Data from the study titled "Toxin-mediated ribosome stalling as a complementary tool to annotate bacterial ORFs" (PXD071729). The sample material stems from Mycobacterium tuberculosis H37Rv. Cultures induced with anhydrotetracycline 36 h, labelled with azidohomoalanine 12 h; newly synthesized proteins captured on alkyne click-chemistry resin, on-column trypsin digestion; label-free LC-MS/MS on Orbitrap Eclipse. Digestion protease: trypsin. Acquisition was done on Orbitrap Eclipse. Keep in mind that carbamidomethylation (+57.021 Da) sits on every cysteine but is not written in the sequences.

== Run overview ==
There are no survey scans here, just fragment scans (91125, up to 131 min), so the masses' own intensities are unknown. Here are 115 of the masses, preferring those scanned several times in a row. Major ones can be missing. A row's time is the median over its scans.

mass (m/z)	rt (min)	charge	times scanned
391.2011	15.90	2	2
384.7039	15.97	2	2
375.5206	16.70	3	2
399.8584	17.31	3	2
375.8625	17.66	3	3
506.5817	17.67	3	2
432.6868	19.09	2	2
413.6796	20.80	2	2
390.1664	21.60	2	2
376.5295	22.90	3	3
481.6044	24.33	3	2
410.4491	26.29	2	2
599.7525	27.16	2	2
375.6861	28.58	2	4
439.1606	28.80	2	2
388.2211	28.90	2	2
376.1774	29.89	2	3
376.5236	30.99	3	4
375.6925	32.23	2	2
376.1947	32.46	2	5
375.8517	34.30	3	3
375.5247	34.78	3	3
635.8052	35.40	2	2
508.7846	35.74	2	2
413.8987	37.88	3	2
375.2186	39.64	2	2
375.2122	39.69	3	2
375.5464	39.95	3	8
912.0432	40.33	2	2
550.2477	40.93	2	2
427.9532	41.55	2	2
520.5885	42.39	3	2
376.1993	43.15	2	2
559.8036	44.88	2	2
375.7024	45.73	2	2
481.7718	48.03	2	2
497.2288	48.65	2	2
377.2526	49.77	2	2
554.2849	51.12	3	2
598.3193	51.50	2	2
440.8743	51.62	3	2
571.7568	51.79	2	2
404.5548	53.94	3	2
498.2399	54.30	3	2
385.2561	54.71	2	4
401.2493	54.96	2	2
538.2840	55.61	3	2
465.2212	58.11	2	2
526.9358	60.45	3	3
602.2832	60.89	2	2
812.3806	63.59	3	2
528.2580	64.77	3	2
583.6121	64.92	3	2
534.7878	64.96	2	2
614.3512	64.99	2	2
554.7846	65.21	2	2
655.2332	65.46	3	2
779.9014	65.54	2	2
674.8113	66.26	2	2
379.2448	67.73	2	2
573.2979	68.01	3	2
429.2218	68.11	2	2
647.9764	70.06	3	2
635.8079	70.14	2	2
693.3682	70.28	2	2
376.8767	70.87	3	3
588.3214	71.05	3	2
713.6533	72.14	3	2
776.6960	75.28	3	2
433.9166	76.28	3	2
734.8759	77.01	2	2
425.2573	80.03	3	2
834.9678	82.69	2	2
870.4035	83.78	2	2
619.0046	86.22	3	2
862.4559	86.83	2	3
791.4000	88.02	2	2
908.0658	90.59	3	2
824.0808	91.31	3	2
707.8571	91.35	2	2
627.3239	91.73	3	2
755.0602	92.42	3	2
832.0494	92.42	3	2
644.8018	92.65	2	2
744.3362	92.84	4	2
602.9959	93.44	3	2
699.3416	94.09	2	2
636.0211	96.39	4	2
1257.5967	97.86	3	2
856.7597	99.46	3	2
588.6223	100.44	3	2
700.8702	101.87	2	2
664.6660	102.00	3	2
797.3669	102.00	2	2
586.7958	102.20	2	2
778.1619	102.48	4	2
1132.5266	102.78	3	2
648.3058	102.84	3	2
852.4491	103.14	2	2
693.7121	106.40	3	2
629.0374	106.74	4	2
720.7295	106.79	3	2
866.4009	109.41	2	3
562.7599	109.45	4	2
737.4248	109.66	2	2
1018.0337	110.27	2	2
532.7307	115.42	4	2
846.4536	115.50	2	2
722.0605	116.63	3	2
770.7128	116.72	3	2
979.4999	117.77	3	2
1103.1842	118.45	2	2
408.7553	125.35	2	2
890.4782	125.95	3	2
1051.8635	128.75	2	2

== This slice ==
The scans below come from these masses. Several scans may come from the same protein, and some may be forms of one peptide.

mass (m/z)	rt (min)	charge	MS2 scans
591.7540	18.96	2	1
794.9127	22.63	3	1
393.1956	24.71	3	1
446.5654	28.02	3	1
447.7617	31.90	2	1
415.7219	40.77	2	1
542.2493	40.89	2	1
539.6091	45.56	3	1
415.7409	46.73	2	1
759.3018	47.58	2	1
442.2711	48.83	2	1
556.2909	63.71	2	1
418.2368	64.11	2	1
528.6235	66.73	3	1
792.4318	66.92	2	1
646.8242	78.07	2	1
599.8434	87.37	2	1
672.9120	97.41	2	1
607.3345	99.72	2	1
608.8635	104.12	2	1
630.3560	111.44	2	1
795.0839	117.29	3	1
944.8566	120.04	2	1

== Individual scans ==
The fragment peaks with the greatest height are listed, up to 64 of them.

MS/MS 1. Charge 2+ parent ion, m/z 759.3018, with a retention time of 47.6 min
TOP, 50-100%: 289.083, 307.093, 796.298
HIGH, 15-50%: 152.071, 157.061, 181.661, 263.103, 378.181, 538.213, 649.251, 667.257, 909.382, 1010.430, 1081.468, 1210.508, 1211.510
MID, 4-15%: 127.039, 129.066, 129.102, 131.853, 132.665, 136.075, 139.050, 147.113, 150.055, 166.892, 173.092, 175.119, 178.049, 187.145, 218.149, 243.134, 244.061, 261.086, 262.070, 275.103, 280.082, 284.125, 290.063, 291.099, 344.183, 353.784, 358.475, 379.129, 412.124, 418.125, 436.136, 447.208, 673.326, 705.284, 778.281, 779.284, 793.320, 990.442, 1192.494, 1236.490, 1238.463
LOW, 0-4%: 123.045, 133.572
Peak labels: no ion series assigned
Putative IDs: no peptide assigned

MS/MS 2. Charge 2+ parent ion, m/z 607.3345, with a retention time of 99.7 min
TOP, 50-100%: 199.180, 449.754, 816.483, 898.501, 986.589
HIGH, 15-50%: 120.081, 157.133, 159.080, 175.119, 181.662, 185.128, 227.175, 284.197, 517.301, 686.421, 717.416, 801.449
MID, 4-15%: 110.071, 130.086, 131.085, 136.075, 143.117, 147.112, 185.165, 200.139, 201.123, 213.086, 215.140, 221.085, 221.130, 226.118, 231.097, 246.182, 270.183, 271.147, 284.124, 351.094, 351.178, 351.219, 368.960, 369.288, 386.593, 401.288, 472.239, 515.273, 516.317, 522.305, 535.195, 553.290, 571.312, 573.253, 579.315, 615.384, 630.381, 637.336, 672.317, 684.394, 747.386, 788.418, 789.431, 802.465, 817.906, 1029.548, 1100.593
Peak labels: 175.119 [y1 +R]; 401.288 [y3 +LL]; 516.317 [y4 +D]; 615.384 [y5 +V]; 686.421 [y6 +A]; 801.449 [y7 +D]; 898.501 [y8 +P]; 449.754 [y8²⁺]; 1029.548 [y9 +M]; 515.273 [y9²⁺]; 185.128 [b2 +LA]; 157.133 [a2]; 284.124 [PDA internal]
Putative IDs: {"LAMPDAVDLLR": "99%"}
Looks chimeric with: LIGIVSIGDVVK/2 at m/z 606.88, with 147.112 [y1]; 227.175 [b2]; 246.182 [y2]; 284.197 [b3]; 517.301 [y5]; 630.381 [y6]; 717.416 [y7]; 816.483 [y8]; 986.589 [y10]

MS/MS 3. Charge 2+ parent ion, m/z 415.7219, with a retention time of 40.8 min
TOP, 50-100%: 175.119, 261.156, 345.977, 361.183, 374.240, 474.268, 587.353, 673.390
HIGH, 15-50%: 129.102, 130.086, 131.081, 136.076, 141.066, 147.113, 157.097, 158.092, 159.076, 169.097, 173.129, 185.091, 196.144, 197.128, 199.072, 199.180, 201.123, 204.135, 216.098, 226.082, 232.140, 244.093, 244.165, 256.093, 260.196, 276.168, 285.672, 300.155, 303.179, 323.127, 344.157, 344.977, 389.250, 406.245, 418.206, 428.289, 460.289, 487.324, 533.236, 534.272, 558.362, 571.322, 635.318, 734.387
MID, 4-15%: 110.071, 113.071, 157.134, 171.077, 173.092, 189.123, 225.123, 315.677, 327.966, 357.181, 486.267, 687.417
Peak labels: 175.119 [y1 +R]; 361.183 [y3 +AD]; 474.268 [y4 +L]; 587.353 [y5 +L]; 244.093 [b2 +NE]; 357.181 [b3 +L]; 158.092 [y1-NH3]; 344.157 [y3-NH3]; 226.082 [b2-H2O]; 216.098 [a2]; 300.155 [LAD internal]
Putative IDs: {"NELLADR": "90%"}
Looks chimeric with: GTDALIGGK/2 at m/z 416.23, with 147.113 [y1]; 159.076 [b2]; 204.135 [y2]; 261.156 [y3]; 374.240 [y4]; 487.324 [y5]; 558.362 [y6]; 673.390 [y7]

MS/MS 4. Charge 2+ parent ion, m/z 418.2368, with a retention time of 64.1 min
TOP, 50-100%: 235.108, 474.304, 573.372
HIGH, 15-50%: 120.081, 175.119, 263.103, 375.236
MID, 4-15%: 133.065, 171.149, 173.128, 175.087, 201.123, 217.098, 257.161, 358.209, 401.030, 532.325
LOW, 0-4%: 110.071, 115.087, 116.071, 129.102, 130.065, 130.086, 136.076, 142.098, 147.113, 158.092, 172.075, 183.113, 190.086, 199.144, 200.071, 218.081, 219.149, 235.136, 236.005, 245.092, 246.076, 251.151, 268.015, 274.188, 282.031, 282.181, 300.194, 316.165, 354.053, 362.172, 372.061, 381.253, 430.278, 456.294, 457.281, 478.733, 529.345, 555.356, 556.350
Peak labels: 175.119 [y1 +R]; 274.188 [y2 +V]; 375.236 [y3 +T]; 474.304 [y4 +V]; 573.372 [y5 +V]; 263.103 [b2 +DF]; 362.172 [b3 +V]; 158.092 [y1-NH3]; 257.161 [y2-NH3]; 358.209 [y3-NH3]; 456.294 [y4-H2O]; 457.281 [y4-NH3]; 556.350 [y5-NH3]; 245.092 [b2-H2O]; 235.108 [a2]; 171.149 [VV-CO internal]; 173.128 [VT-CO internal]; 183.113 [VT-H2O internal]; 199.144 [VV internal]; 201.123 [VT internal]; 282.181 [VVT-H2O internal]; 300.194 [VVT internal]; 120.081 [imm. F]
Putative IDs: {"DFVVTVR": "99%"}

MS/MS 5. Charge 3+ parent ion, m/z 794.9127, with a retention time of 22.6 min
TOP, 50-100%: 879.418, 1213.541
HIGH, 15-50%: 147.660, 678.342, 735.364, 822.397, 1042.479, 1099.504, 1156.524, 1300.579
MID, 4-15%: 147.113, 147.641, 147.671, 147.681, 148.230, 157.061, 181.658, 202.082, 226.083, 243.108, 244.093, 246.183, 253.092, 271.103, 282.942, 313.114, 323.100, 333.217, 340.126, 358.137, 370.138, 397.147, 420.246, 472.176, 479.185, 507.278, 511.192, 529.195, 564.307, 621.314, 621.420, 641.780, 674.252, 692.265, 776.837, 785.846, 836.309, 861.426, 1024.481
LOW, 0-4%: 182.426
Peak labels: no ion series assigned
Putative IDs: unidentified
Seems to contain ions of: GGSSSGGGYGSGGGGSSSVK/2 at m/z 794.85, with 147.113 [y1]; 202.082 [b3]; 246.183 [y2]; 420.246 [y4]; 507.278 [y5]; 678.342 [y8]; 735.364 [y9]; 822.397 [y10]; 879.418 [y11]; 1042.479 [y12]; 1099.504 [y13]; 1156.524 [y14]; 1213.541 [y15]; 1300.579 [y16]

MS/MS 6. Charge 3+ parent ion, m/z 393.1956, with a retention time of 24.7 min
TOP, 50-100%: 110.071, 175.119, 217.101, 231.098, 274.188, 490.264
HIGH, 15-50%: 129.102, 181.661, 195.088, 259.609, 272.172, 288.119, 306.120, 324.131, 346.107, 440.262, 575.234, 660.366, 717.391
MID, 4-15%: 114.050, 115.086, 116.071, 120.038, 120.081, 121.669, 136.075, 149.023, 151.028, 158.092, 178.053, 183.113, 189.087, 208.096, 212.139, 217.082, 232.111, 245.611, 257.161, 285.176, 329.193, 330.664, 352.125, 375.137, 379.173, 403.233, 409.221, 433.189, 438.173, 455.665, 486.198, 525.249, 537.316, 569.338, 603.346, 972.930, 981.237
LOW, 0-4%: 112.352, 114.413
Peak labels: 175.119 [y1 +R]; 274.188 [y2 +V]; 403.233 [y3 +E]; 490.264 [y4 +S]; 603.346 [y5 +L]; 660.366 [y6 +G]; 717.391 [y7 +G]; 195.088 [b2 +HG]; 324.131 [b3 +E]; 231.098 [b4²⁺ +H]; 259.609 [b5²⁺ +G]; 575.234 [b6 +G]; 288.119 [b6²⁺]; 158.092 [y1-NH3]; 257.161 [y2-NH3]; 306.120 [b3-H2O]; 379.173 [b8-H2O²⁺]; 189.087 [SE-CO internal]; 217.082 [SE internal]; 110.071 [imm. H]
Putative IDs: {"HGEHGGLSEVR": "99%"}

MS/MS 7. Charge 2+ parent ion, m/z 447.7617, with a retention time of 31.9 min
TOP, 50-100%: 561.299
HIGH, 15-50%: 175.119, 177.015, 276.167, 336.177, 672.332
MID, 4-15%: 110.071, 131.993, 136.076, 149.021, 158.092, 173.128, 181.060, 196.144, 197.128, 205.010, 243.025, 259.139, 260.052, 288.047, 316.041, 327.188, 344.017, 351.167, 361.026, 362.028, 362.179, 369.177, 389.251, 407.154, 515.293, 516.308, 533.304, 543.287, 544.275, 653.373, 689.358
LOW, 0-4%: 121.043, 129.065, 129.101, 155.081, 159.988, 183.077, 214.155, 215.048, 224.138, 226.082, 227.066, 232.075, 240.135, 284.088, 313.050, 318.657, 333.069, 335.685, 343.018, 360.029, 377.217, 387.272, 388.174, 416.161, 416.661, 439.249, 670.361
Peak labels: 175.119 [y1 +R]; 387.272 [y3 +IV]; 516.308 [y4 +E]; 653.373 [y5 +H]; 327.188 [y5²⁺]; 158.092 [y1-NH3]; 224.138 [b2-H2O]; 362.179 [b3-NH3]; 214.155 [a2]; 439.249 [prec-NH3²⁺]; 110.071 [imm. H]
Putative IDs: {"QIHEIVR": "95%"}

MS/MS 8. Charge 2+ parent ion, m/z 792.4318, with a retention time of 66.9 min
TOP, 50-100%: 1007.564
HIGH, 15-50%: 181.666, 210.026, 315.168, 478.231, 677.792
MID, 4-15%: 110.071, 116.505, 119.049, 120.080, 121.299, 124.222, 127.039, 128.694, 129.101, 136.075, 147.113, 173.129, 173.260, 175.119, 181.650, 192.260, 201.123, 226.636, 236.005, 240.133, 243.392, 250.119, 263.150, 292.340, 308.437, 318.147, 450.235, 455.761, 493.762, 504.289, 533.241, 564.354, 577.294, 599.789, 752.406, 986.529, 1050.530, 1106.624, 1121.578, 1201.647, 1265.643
Peak labels: 175.119 [y1 +R]; 455.761 [y8²⁺]; 1007.564 [y9 +P]; 504.289 [y9²⁺]; 1106.624 [y10 +V]; 201.123 [b2 +TV]; 315.168 [b3 +N]; 478.231 [b4 +Y]; 577.294 [b5 +V]; 173.129 [a2]; 450.235 [a4]; 110.071 [imm. H]; 136.075 [imm. Y]
Putative IDs: {"TVNYVPHESVVLAR": "90%"}

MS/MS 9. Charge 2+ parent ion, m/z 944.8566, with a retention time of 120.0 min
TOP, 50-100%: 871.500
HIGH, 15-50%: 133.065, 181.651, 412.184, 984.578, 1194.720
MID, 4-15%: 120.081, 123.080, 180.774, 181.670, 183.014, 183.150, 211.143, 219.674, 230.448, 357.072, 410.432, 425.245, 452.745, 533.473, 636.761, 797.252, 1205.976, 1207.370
Peak labels: no ion series assigned
Putative IDs: none found

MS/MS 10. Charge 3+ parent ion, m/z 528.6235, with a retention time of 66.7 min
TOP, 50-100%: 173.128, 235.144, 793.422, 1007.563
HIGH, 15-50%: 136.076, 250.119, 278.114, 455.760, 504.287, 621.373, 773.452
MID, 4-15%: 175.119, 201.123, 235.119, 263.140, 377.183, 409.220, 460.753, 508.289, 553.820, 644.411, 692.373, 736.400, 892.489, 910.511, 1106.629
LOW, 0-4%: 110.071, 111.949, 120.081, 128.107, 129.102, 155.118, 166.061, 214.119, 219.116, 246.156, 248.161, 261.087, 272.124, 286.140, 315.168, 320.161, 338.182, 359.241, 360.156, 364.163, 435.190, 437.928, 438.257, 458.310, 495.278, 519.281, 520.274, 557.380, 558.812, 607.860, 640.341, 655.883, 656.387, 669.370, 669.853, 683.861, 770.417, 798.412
Same neutral mass as scan 8, at another charge and at about the same time. Shared peaks include that scan's b2, b3, y1, y8²⁺, y9, y9²⁺ and y10.
Peak labels: 175.119 [y1 +R]; 246.156 [y2 +A]; 359.241 [y3 +L]; 458.310 [y4 +V]; 557.380 [y5 +V]; 644.411 [y6 +S]; 773.452 [y7 +E]; 910.511 [y8 +H]; 455.760 [y8²⁺]; 1007.563 [y9 +P]; 504.287 [y9²⁺]; 1106.629 [y10 +V]; 553.820 [y10²⁺]; 692.373 [y12²⁺ +NY]; 201.123 [b2 +TV]; 315.168 [b3 +N]; 669.853 [b12²⁺]; 495.278 [y9-H2O²⁺]; 683.861 [y12-NH3²⁺]; 173.128 [a2]; 214.119 [VN internal]; 235.119 [PH internal]; 250.119 [NY-CO internal]; 278.114 [NY internal]; 364.163 [PHE internal]; 377.183 [VNY internal]; 110.071 [imm. H]; 136.076 [imm. Y]
Putative IDs: {"TVNYVPHESVVLAR": "99%"}
Looks chimeric with: YVGDLVAYR/2 at m/z 528.28, with 263.140 [b2]; 320.161 [b3]; 338.182 [y2]; 409.220 [y3]; 435.190 [b4]; 508.289 [y4]; 621.373 [y5]; 736.400 [y6]; 793.422 [y7]; 892.489 [y8]

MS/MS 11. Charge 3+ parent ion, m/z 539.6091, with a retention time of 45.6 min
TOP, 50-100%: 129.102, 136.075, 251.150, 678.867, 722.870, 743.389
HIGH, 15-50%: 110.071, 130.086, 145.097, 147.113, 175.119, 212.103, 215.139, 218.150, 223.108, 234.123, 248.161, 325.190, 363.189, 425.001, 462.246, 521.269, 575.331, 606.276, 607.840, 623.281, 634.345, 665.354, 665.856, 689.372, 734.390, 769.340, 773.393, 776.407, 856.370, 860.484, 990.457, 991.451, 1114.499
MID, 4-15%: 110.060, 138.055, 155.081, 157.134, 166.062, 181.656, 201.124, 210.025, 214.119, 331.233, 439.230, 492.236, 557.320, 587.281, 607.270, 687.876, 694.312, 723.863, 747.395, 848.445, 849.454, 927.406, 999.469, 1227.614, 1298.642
Peak labels: 147.113 [y1 +K]; 218.150 [y2 +A]; 331.233 [y3 +L]; 557.320 [y10²⁺]; 607.840 [y11²⁺ +T]; 665.354 [y12²⁺ +D]; 722.870 [y13²⁺ +D]; 773.393 [y14²⁺ +T]; 129.102 [y1-H2O]; 130.086 [y1-NH3]; 201.124 [y2-NH3]; 743.389 [y7-H2O]; 155.081 [b2-H2O]; 145.097 [a2]; 665.856 [y12²⁺ iso1]
Putative IDs: {"ATDDTVRPTEAELAK": "99%"}
Looks chimeric with: IHPNINASYNEDTK/3 at m/z 539.26, with 248.161 [y2]; 251.150 [b2]; 363.189 [y3]; 462.246 [b4]; 575.331 [b5]; 606.276 [y5]; 689.372 [b6]; 769.340 [y6]; 856.370 [y7]; 927.406 [y8]

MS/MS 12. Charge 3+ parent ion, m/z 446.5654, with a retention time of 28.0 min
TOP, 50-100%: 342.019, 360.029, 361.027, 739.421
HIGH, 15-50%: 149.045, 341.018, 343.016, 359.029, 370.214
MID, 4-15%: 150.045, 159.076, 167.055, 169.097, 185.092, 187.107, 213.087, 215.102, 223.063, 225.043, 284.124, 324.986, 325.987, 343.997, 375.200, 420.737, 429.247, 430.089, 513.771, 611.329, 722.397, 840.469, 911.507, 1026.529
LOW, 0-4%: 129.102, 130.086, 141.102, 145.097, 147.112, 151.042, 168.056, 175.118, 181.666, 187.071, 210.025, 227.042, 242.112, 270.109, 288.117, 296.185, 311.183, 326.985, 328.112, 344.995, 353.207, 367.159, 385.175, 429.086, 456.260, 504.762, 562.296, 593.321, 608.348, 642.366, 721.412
Peak labels: 147.112 [y1 +K]; 429.247 [y4 +PNA]; 642.366 [y6 +GR]; 739.421 [y7 +P]; 370.214 [y7²⁺]; 840.469 [y8 +T]; 420.737 [y8²⁺]; 911.507 [y9 +A]; 456.260 [y9²⁺]; 1026.529 [y10 +D]; 513.771 [y10²⁺]; 562.296 [y11²⁺ +P]; 375.200 [y11³⁺]; 215.102 [b2 +VD]; 129.102 [y1-H2O]; 130.086 [y1-NH3]; 722.397 [y7-NH3]; 504.762 [y10-H2O²⁺]; 187.107 [a2]; 270.109 [DAT-H2O internal]; 284.124 [PDA internal]; 288.117 [DAT internal]; 311.183 [PGR internal]; 328.112 [DPD internal]; 385.175 [PDAT internal]
Putative IDs: {"VDPDATPGRPNAK": "99%"}

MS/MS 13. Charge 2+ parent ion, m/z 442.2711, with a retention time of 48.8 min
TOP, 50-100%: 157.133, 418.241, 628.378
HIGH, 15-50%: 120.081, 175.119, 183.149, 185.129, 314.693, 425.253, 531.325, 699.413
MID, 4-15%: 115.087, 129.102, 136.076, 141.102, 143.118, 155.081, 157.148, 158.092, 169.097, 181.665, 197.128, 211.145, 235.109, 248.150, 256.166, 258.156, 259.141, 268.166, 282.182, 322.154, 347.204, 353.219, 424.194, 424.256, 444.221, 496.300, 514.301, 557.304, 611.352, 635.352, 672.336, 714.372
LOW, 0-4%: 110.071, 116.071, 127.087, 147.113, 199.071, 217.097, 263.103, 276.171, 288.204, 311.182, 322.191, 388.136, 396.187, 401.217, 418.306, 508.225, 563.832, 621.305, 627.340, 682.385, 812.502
Peak labels: 147.113 [y1 +K]; 418.241 [y3 +DR]; 531.325 [y4 +I]; 628.378 [y5 +P]; 314.693 [y5²⁺]; 699.413 [y6 +A]; 812.502 [y7 +I]; 185.129 [b2 +AI]; 256.166 [b3 +A]; 353.219 [b4 +P]; 129.102 [y1-H2O]; 401.217 [y3-NH3]; 514.301 [y4-NH3]; 611.352 [y5-NH3]; 682.385 [y6-NH3]; 157.133 [a2]; 141.102 [AP-CO internal]; 169.097 [AP internal]; 183.149 [PI-CO internal]; 211.145 [PI internal]; 282.182 [IAP internal]
Putative IDs: {"AIAPIDRK": "50%"}

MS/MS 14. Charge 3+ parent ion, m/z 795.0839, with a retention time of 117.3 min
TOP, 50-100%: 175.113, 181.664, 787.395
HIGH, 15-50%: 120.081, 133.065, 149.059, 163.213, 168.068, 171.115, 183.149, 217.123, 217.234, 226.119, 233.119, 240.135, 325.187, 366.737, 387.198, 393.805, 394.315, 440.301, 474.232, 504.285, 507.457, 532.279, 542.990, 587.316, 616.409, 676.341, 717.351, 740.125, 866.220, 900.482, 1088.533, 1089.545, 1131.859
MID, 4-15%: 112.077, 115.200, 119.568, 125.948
Peak labels: 387.198 [y3 +PDR]; 474.232 [y4 +S]; 587.316 [y5 +L]; 787.395 [y7 +AE]; 1088.533 [y10 +GMI]; 532.279 [b5]; 900.482 [b9]; 504.285 [a5]; 325.187 [PQV internal]; 120.081 [imm. F]; 1089.545 [y10 iso1]
Putative IDs: {"VFDGIPLGTPQVAGMIAELSPDR": "90%"}

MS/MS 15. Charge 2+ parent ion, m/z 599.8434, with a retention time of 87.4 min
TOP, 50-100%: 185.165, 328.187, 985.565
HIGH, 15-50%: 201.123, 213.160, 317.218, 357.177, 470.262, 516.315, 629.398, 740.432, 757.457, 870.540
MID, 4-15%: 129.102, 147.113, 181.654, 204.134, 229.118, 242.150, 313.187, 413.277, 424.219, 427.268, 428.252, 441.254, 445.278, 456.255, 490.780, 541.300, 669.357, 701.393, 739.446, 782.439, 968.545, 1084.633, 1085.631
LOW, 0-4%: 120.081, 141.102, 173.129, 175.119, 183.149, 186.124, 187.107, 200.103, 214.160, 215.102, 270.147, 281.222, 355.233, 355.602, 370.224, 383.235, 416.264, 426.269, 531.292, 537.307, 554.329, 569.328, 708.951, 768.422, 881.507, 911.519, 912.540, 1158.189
Peak labels: 147.113 [y1 +K]; 204.134 [y2 +G]; 317.218 [y3 +L]; 445.278 [y4 +Q]; 516.315 [y5 +A]; 629.398 [y6 +L]; 757.457 [y7 +Q]; 129.102 [y1-H2O]; 186.124 [y2-H2O]; 187.107 [y2-NH3]; 427.268 [y4-H2O]; 428.252 [y4-NH3]; 740.432 [y7-NH3]; 424.219 [b5-H2O]; 313.187 [QLA internal]; 426.269 [LAQL internal]
Putative IDs: {"ADVVGQLAQLGK": "95%"}

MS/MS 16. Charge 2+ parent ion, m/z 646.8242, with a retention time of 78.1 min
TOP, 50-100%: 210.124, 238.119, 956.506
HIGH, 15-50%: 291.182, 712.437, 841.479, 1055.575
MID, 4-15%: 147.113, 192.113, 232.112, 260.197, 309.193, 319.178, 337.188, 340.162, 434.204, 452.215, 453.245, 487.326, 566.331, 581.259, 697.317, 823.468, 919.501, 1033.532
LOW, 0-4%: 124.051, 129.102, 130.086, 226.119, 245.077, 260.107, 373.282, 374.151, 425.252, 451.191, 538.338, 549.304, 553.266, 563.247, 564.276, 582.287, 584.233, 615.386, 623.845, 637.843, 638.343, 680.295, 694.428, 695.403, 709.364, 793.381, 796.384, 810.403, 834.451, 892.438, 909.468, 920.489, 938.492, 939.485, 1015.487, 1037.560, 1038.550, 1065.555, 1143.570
Peak labels: 709.364 [y6]; 919.501 [y8 +PL]; 260.107 [b2 +CV]; 374.151 [b3 +N]; 232.112 [a2]
Putative IDs: {"CVNPLSTAFQR": "90%"}

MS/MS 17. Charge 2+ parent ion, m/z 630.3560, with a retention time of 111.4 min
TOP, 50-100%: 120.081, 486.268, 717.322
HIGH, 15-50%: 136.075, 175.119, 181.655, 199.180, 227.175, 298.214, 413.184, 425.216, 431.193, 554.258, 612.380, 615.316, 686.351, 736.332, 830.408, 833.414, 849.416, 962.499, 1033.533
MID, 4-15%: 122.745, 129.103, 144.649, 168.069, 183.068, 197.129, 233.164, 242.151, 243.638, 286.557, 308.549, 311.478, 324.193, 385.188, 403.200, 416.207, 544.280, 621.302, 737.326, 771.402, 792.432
Peak labels: 175.119 [y1 +R]; 621.302 [y5]; 736.332 [y6 +D]; 849.416 [y7 +I]; 425.216 [y7²⁺]; 962.499 [y8 +L]; 1033.533 [y9 +A]; 227.175 [b2 +LL]; 298.214 [b3 +A]; 416.207 [y7-H2O²⁺]; 199.180 [a2]
Putative IDs: {"LLALIDMLSDR": "99%"}

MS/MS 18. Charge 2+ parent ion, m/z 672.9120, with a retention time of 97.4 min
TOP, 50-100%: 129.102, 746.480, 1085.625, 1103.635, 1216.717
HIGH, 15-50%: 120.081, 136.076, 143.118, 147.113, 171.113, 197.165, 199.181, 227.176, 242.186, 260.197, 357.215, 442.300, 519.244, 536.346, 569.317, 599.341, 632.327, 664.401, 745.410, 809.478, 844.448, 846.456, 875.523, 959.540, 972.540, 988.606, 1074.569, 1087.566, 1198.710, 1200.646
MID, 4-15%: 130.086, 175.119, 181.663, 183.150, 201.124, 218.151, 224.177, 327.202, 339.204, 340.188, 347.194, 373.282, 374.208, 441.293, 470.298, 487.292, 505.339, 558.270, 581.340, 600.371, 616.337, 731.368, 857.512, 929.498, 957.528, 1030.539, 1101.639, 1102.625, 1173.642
Peak labels: 147.113 [y1 +K]; 260.197 [y2 +L]; 373.282 [y3 +L]; 536.346 [y4 +Y]; 746.480 [y6 +PI]; 875.523 [y7 +E]; 988.606 [y8 +I]; 1103.635 [y9 +D]; 1216.717 [y10 +L]; 242.186 [b2 +KL]; 357.215 [b3 +D]; 470.298 [b4 +I]; 599.341 [b5 +E]; 809.478 [b7 +PI]; 972.540 [b8 +Y]; 1085.625 [b9 +L]; 1198.710 [b10 +L]; 129.102 [y1-H2O]; 130.086 [y1-NH3]; 857.512 [y7-H2O]; 224.177 [b2-H2O]; 339.204 [b3-H2O]; 340.188 [b3-NH3]; 442.300 [a4]; 664.401 [prec-NH3²⁺]; 199.181 [LL-CO internal]; 227.176 [LL internal]; 374.208 [PIY internal]; 487.292 [PIYL internal]; 136.076 [imm. Y]
Putative IDs: {"KLDIEPIYLLK": "99%"}

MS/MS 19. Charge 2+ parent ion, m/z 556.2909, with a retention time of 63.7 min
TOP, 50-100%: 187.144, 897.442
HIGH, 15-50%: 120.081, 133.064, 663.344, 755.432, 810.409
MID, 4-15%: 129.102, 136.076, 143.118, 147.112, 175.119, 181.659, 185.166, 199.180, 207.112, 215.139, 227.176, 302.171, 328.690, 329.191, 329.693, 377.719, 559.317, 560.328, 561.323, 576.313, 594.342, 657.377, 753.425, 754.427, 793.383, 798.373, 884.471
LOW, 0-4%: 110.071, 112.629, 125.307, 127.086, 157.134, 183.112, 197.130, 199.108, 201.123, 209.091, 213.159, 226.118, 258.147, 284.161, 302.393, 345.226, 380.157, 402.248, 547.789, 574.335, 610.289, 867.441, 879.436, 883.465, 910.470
Peak labels: 175.119 [y1 +R]; 402.248 [y3 +NL]; 576.313 [y5 +SS]; 663.344 [y6 +S]; 810.409 [y7 +F]; 897.442 [y8 +S]; 215.139 [b2 +TI]; 302.171 [b3 +S]; 793.383 [y7-NH3]; 879.436 [y8-H2O]; 197.130 [b2-H2O]; 284.161 [b3-H2O]; 187.144 [a2]; 183.112 [IS-H2O internal]; 201.123 [IS internal]; 120.081 [imm. F]
Putative IDs: {"TISFSSSNLR": "99%"}

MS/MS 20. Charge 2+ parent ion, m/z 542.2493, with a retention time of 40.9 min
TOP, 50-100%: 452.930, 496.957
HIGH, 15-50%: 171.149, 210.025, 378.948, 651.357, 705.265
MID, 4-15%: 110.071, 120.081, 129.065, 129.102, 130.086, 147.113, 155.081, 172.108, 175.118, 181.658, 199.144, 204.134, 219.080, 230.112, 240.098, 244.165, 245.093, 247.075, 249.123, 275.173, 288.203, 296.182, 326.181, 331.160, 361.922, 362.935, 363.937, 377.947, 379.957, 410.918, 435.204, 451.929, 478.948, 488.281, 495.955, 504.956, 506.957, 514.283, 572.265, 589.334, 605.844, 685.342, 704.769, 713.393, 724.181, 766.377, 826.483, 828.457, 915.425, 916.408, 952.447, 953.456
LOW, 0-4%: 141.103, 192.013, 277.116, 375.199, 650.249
Peak labels: 175.118 [y1 +R]; 288.203 [y2 +L]; 651.357 [y5 +PEH]; 326.181 [y5²⁺]; 766.377 [y6 +D]; 952.447 [y8 +DA]; 247.075 [b2 +MD]; 219.080 [a2]; 110.071 [imm. H]; 953.456 [y8 iso1]
Putative IDs: {"MDADPEHLR": "90%"}

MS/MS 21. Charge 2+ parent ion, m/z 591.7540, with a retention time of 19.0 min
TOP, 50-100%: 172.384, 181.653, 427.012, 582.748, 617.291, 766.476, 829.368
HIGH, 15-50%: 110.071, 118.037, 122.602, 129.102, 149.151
Peak labels: 617.291 [y5]; 829.368 [y7 +PD]; 582.748 [prec-H2O²⁺]; 110.071 [imm. H]
Putative IDs: {"HSEPDDEPTR": "60%"}

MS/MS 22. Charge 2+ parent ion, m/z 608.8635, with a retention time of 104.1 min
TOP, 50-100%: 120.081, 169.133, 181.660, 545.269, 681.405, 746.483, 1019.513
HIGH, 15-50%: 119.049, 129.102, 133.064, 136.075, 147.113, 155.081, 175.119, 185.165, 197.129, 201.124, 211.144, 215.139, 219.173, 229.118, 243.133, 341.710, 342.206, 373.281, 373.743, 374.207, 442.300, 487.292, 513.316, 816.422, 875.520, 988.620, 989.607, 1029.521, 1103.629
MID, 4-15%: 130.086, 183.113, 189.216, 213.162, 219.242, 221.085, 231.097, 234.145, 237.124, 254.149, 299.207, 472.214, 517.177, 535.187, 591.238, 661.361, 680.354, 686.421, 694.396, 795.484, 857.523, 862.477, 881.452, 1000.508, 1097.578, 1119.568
Relative to scan 18, this peptide measures about 128.10 Da lighter. Shared peaks include scan 18's y1, y3, y6, y7, y8 and y9. Moved by the same mass: that scan's b3 to 229.118 (b2 here), b4 to 342.206 (b3 here).
Peak labels: 147.113 [y1 +K]; 373.281 [y3 +LL]; 746.483 [y6 +PIY]; 373.743 [y6²⁺]; 875.520 [y7 +E]; 988.620 [y8 +I]; 1103.629 [y9 +D]; 229.118 [b2 +LD]; 342.206 [b3 +I]; 129.102 [y1-H2O]; 130.086 [y1-NH3]; 857.523 [y7-H2O]; 201.124 [a2]; 374.207 [PIY internal]; 487.292 [PIYL internal]; 136.075 [imm. Y]
Putative IDs: {"LDIEPIYLLK": "99%"}

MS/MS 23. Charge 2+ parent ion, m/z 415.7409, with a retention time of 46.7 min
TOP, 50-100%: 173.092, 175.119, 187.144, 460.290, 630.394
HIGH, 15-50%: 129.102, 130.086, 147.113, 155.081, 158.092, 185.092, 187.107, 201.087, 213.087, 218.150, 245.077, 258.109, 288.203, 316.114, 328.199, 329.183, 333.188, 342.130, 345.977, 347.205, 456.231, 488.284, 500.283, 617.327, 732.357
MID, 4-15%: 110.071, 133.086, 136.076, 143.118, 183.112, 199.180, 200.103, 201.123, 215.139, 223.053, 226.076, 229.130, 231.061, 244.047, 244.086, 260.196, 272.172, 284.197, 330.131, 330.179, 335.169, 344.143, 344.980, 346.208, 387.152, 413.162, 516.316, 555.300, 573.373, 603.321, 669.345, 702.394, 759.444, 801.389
Peak labels: 175.119 [y1 +R]; 347.205 [y3 +TA]; 460.290 [y4 +L]; 573.373 [y5 +L]; 630.394 [y6 +G]; 759.444 [y7 +E]; 201.087 [b2 +AE]; 258.109 [b3 +G]; 158.092 [y1-NH3]; 229.130 [y2-NH3]; 330.179 [y3-NH3]; 173.092 [a2]; 284.197 [GLL internal]
Putative IDs: {"AEGLLTAR": "99%"}
Looks chimeric with: IDDVMNVSGHR/3 at m/z 414.87, with 344.143 [b3]; 456.231 [y4]; 555.300 [y5]; 669.345 [y6]

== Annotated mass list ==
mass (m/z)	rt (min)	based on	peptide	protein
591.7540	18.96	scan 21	HSEPDDEPTR (uncertain)	Abasic site processing protein (O05872), if the peptide is right
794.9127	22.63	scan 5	unassigned	-
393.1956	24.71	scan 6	HGEHGGLSEVR	corA
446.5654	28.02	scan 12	VDPDATPGRPNAK	Abasic site processing protein (O05872)
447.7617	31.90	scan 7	QIHEIVR	PPE41
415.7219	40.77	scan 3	NELLADR	Rv2913c
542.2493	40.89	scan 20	MDADPEHLR	corA
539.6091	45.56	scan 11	ATDDTVRPTEAELAK	Rv2913c
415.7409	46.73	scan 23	AEGLLTAR	Probable PhiRv1 integrase (O06604)
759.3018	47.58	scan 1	unassigned	-
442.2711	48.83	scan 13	AIAPIDRK (uncertain)	-
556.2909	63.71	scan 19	TISFSSSNLR	Possible transcriptional regulatory protein (O06299)
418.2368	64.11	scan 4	DFVVTVR	corA
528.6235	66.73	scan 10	TVNYVPHESVVLAR	corA
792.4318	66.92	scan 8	TVNYVPHESVVLAR	corA
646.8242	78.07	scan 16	CVNPLSTAFQR	corA
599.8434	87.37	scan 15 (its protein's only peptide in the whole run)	ADVVGQLAQLGK	Uncharacterized protein (A0A655IQH7) (rests on one peptide)
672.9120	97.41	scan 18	KLDIEPIYLLK	corA
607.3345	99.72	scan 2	LAMPDAVDLLR	Probable PhiRv1 integrase (O06604)
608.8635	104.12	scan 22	LDIEPIYLLK	corA
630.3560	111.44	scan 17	LLALIDMLSDR	Possible transcriptional regulatory protein (O06299)
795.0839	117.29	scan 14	VFDGIPLGTPQVAGMIAELSPDR	Probable PhiRv1 integrase (O06604)
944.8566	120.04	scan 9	unassigned	-

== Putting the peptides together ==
- Scans 2, 14 and 23: 3 peptides of Probable PhiRv1 integrase (Rv1586c, O06604). These scans cover residues 338-348, 379-386 and 414-436 of its 469 residues.
- Scans 3 and 11: 2 peptides of Uncharacterized protein Rv2913c (Rv2913c, P9WJH9). These scans cover residues 181-195 and 359-365 of its 611 residues.
- Scans 4, 6, 8, 10, 16, 18, 20 and 22: 7 peptides of Magnesium transport protein CorA (corA, O50455). These scans cover residues 122-135, 150-167, 170-178, 220-230 and 239-249 of its 366 residues.
- Scans 17 and 19: 2 peptides of Possible transcriptional regulatory protein (Rv0348, O06299). These scans cover residues 2-11 and 125-135 of its 217 residues.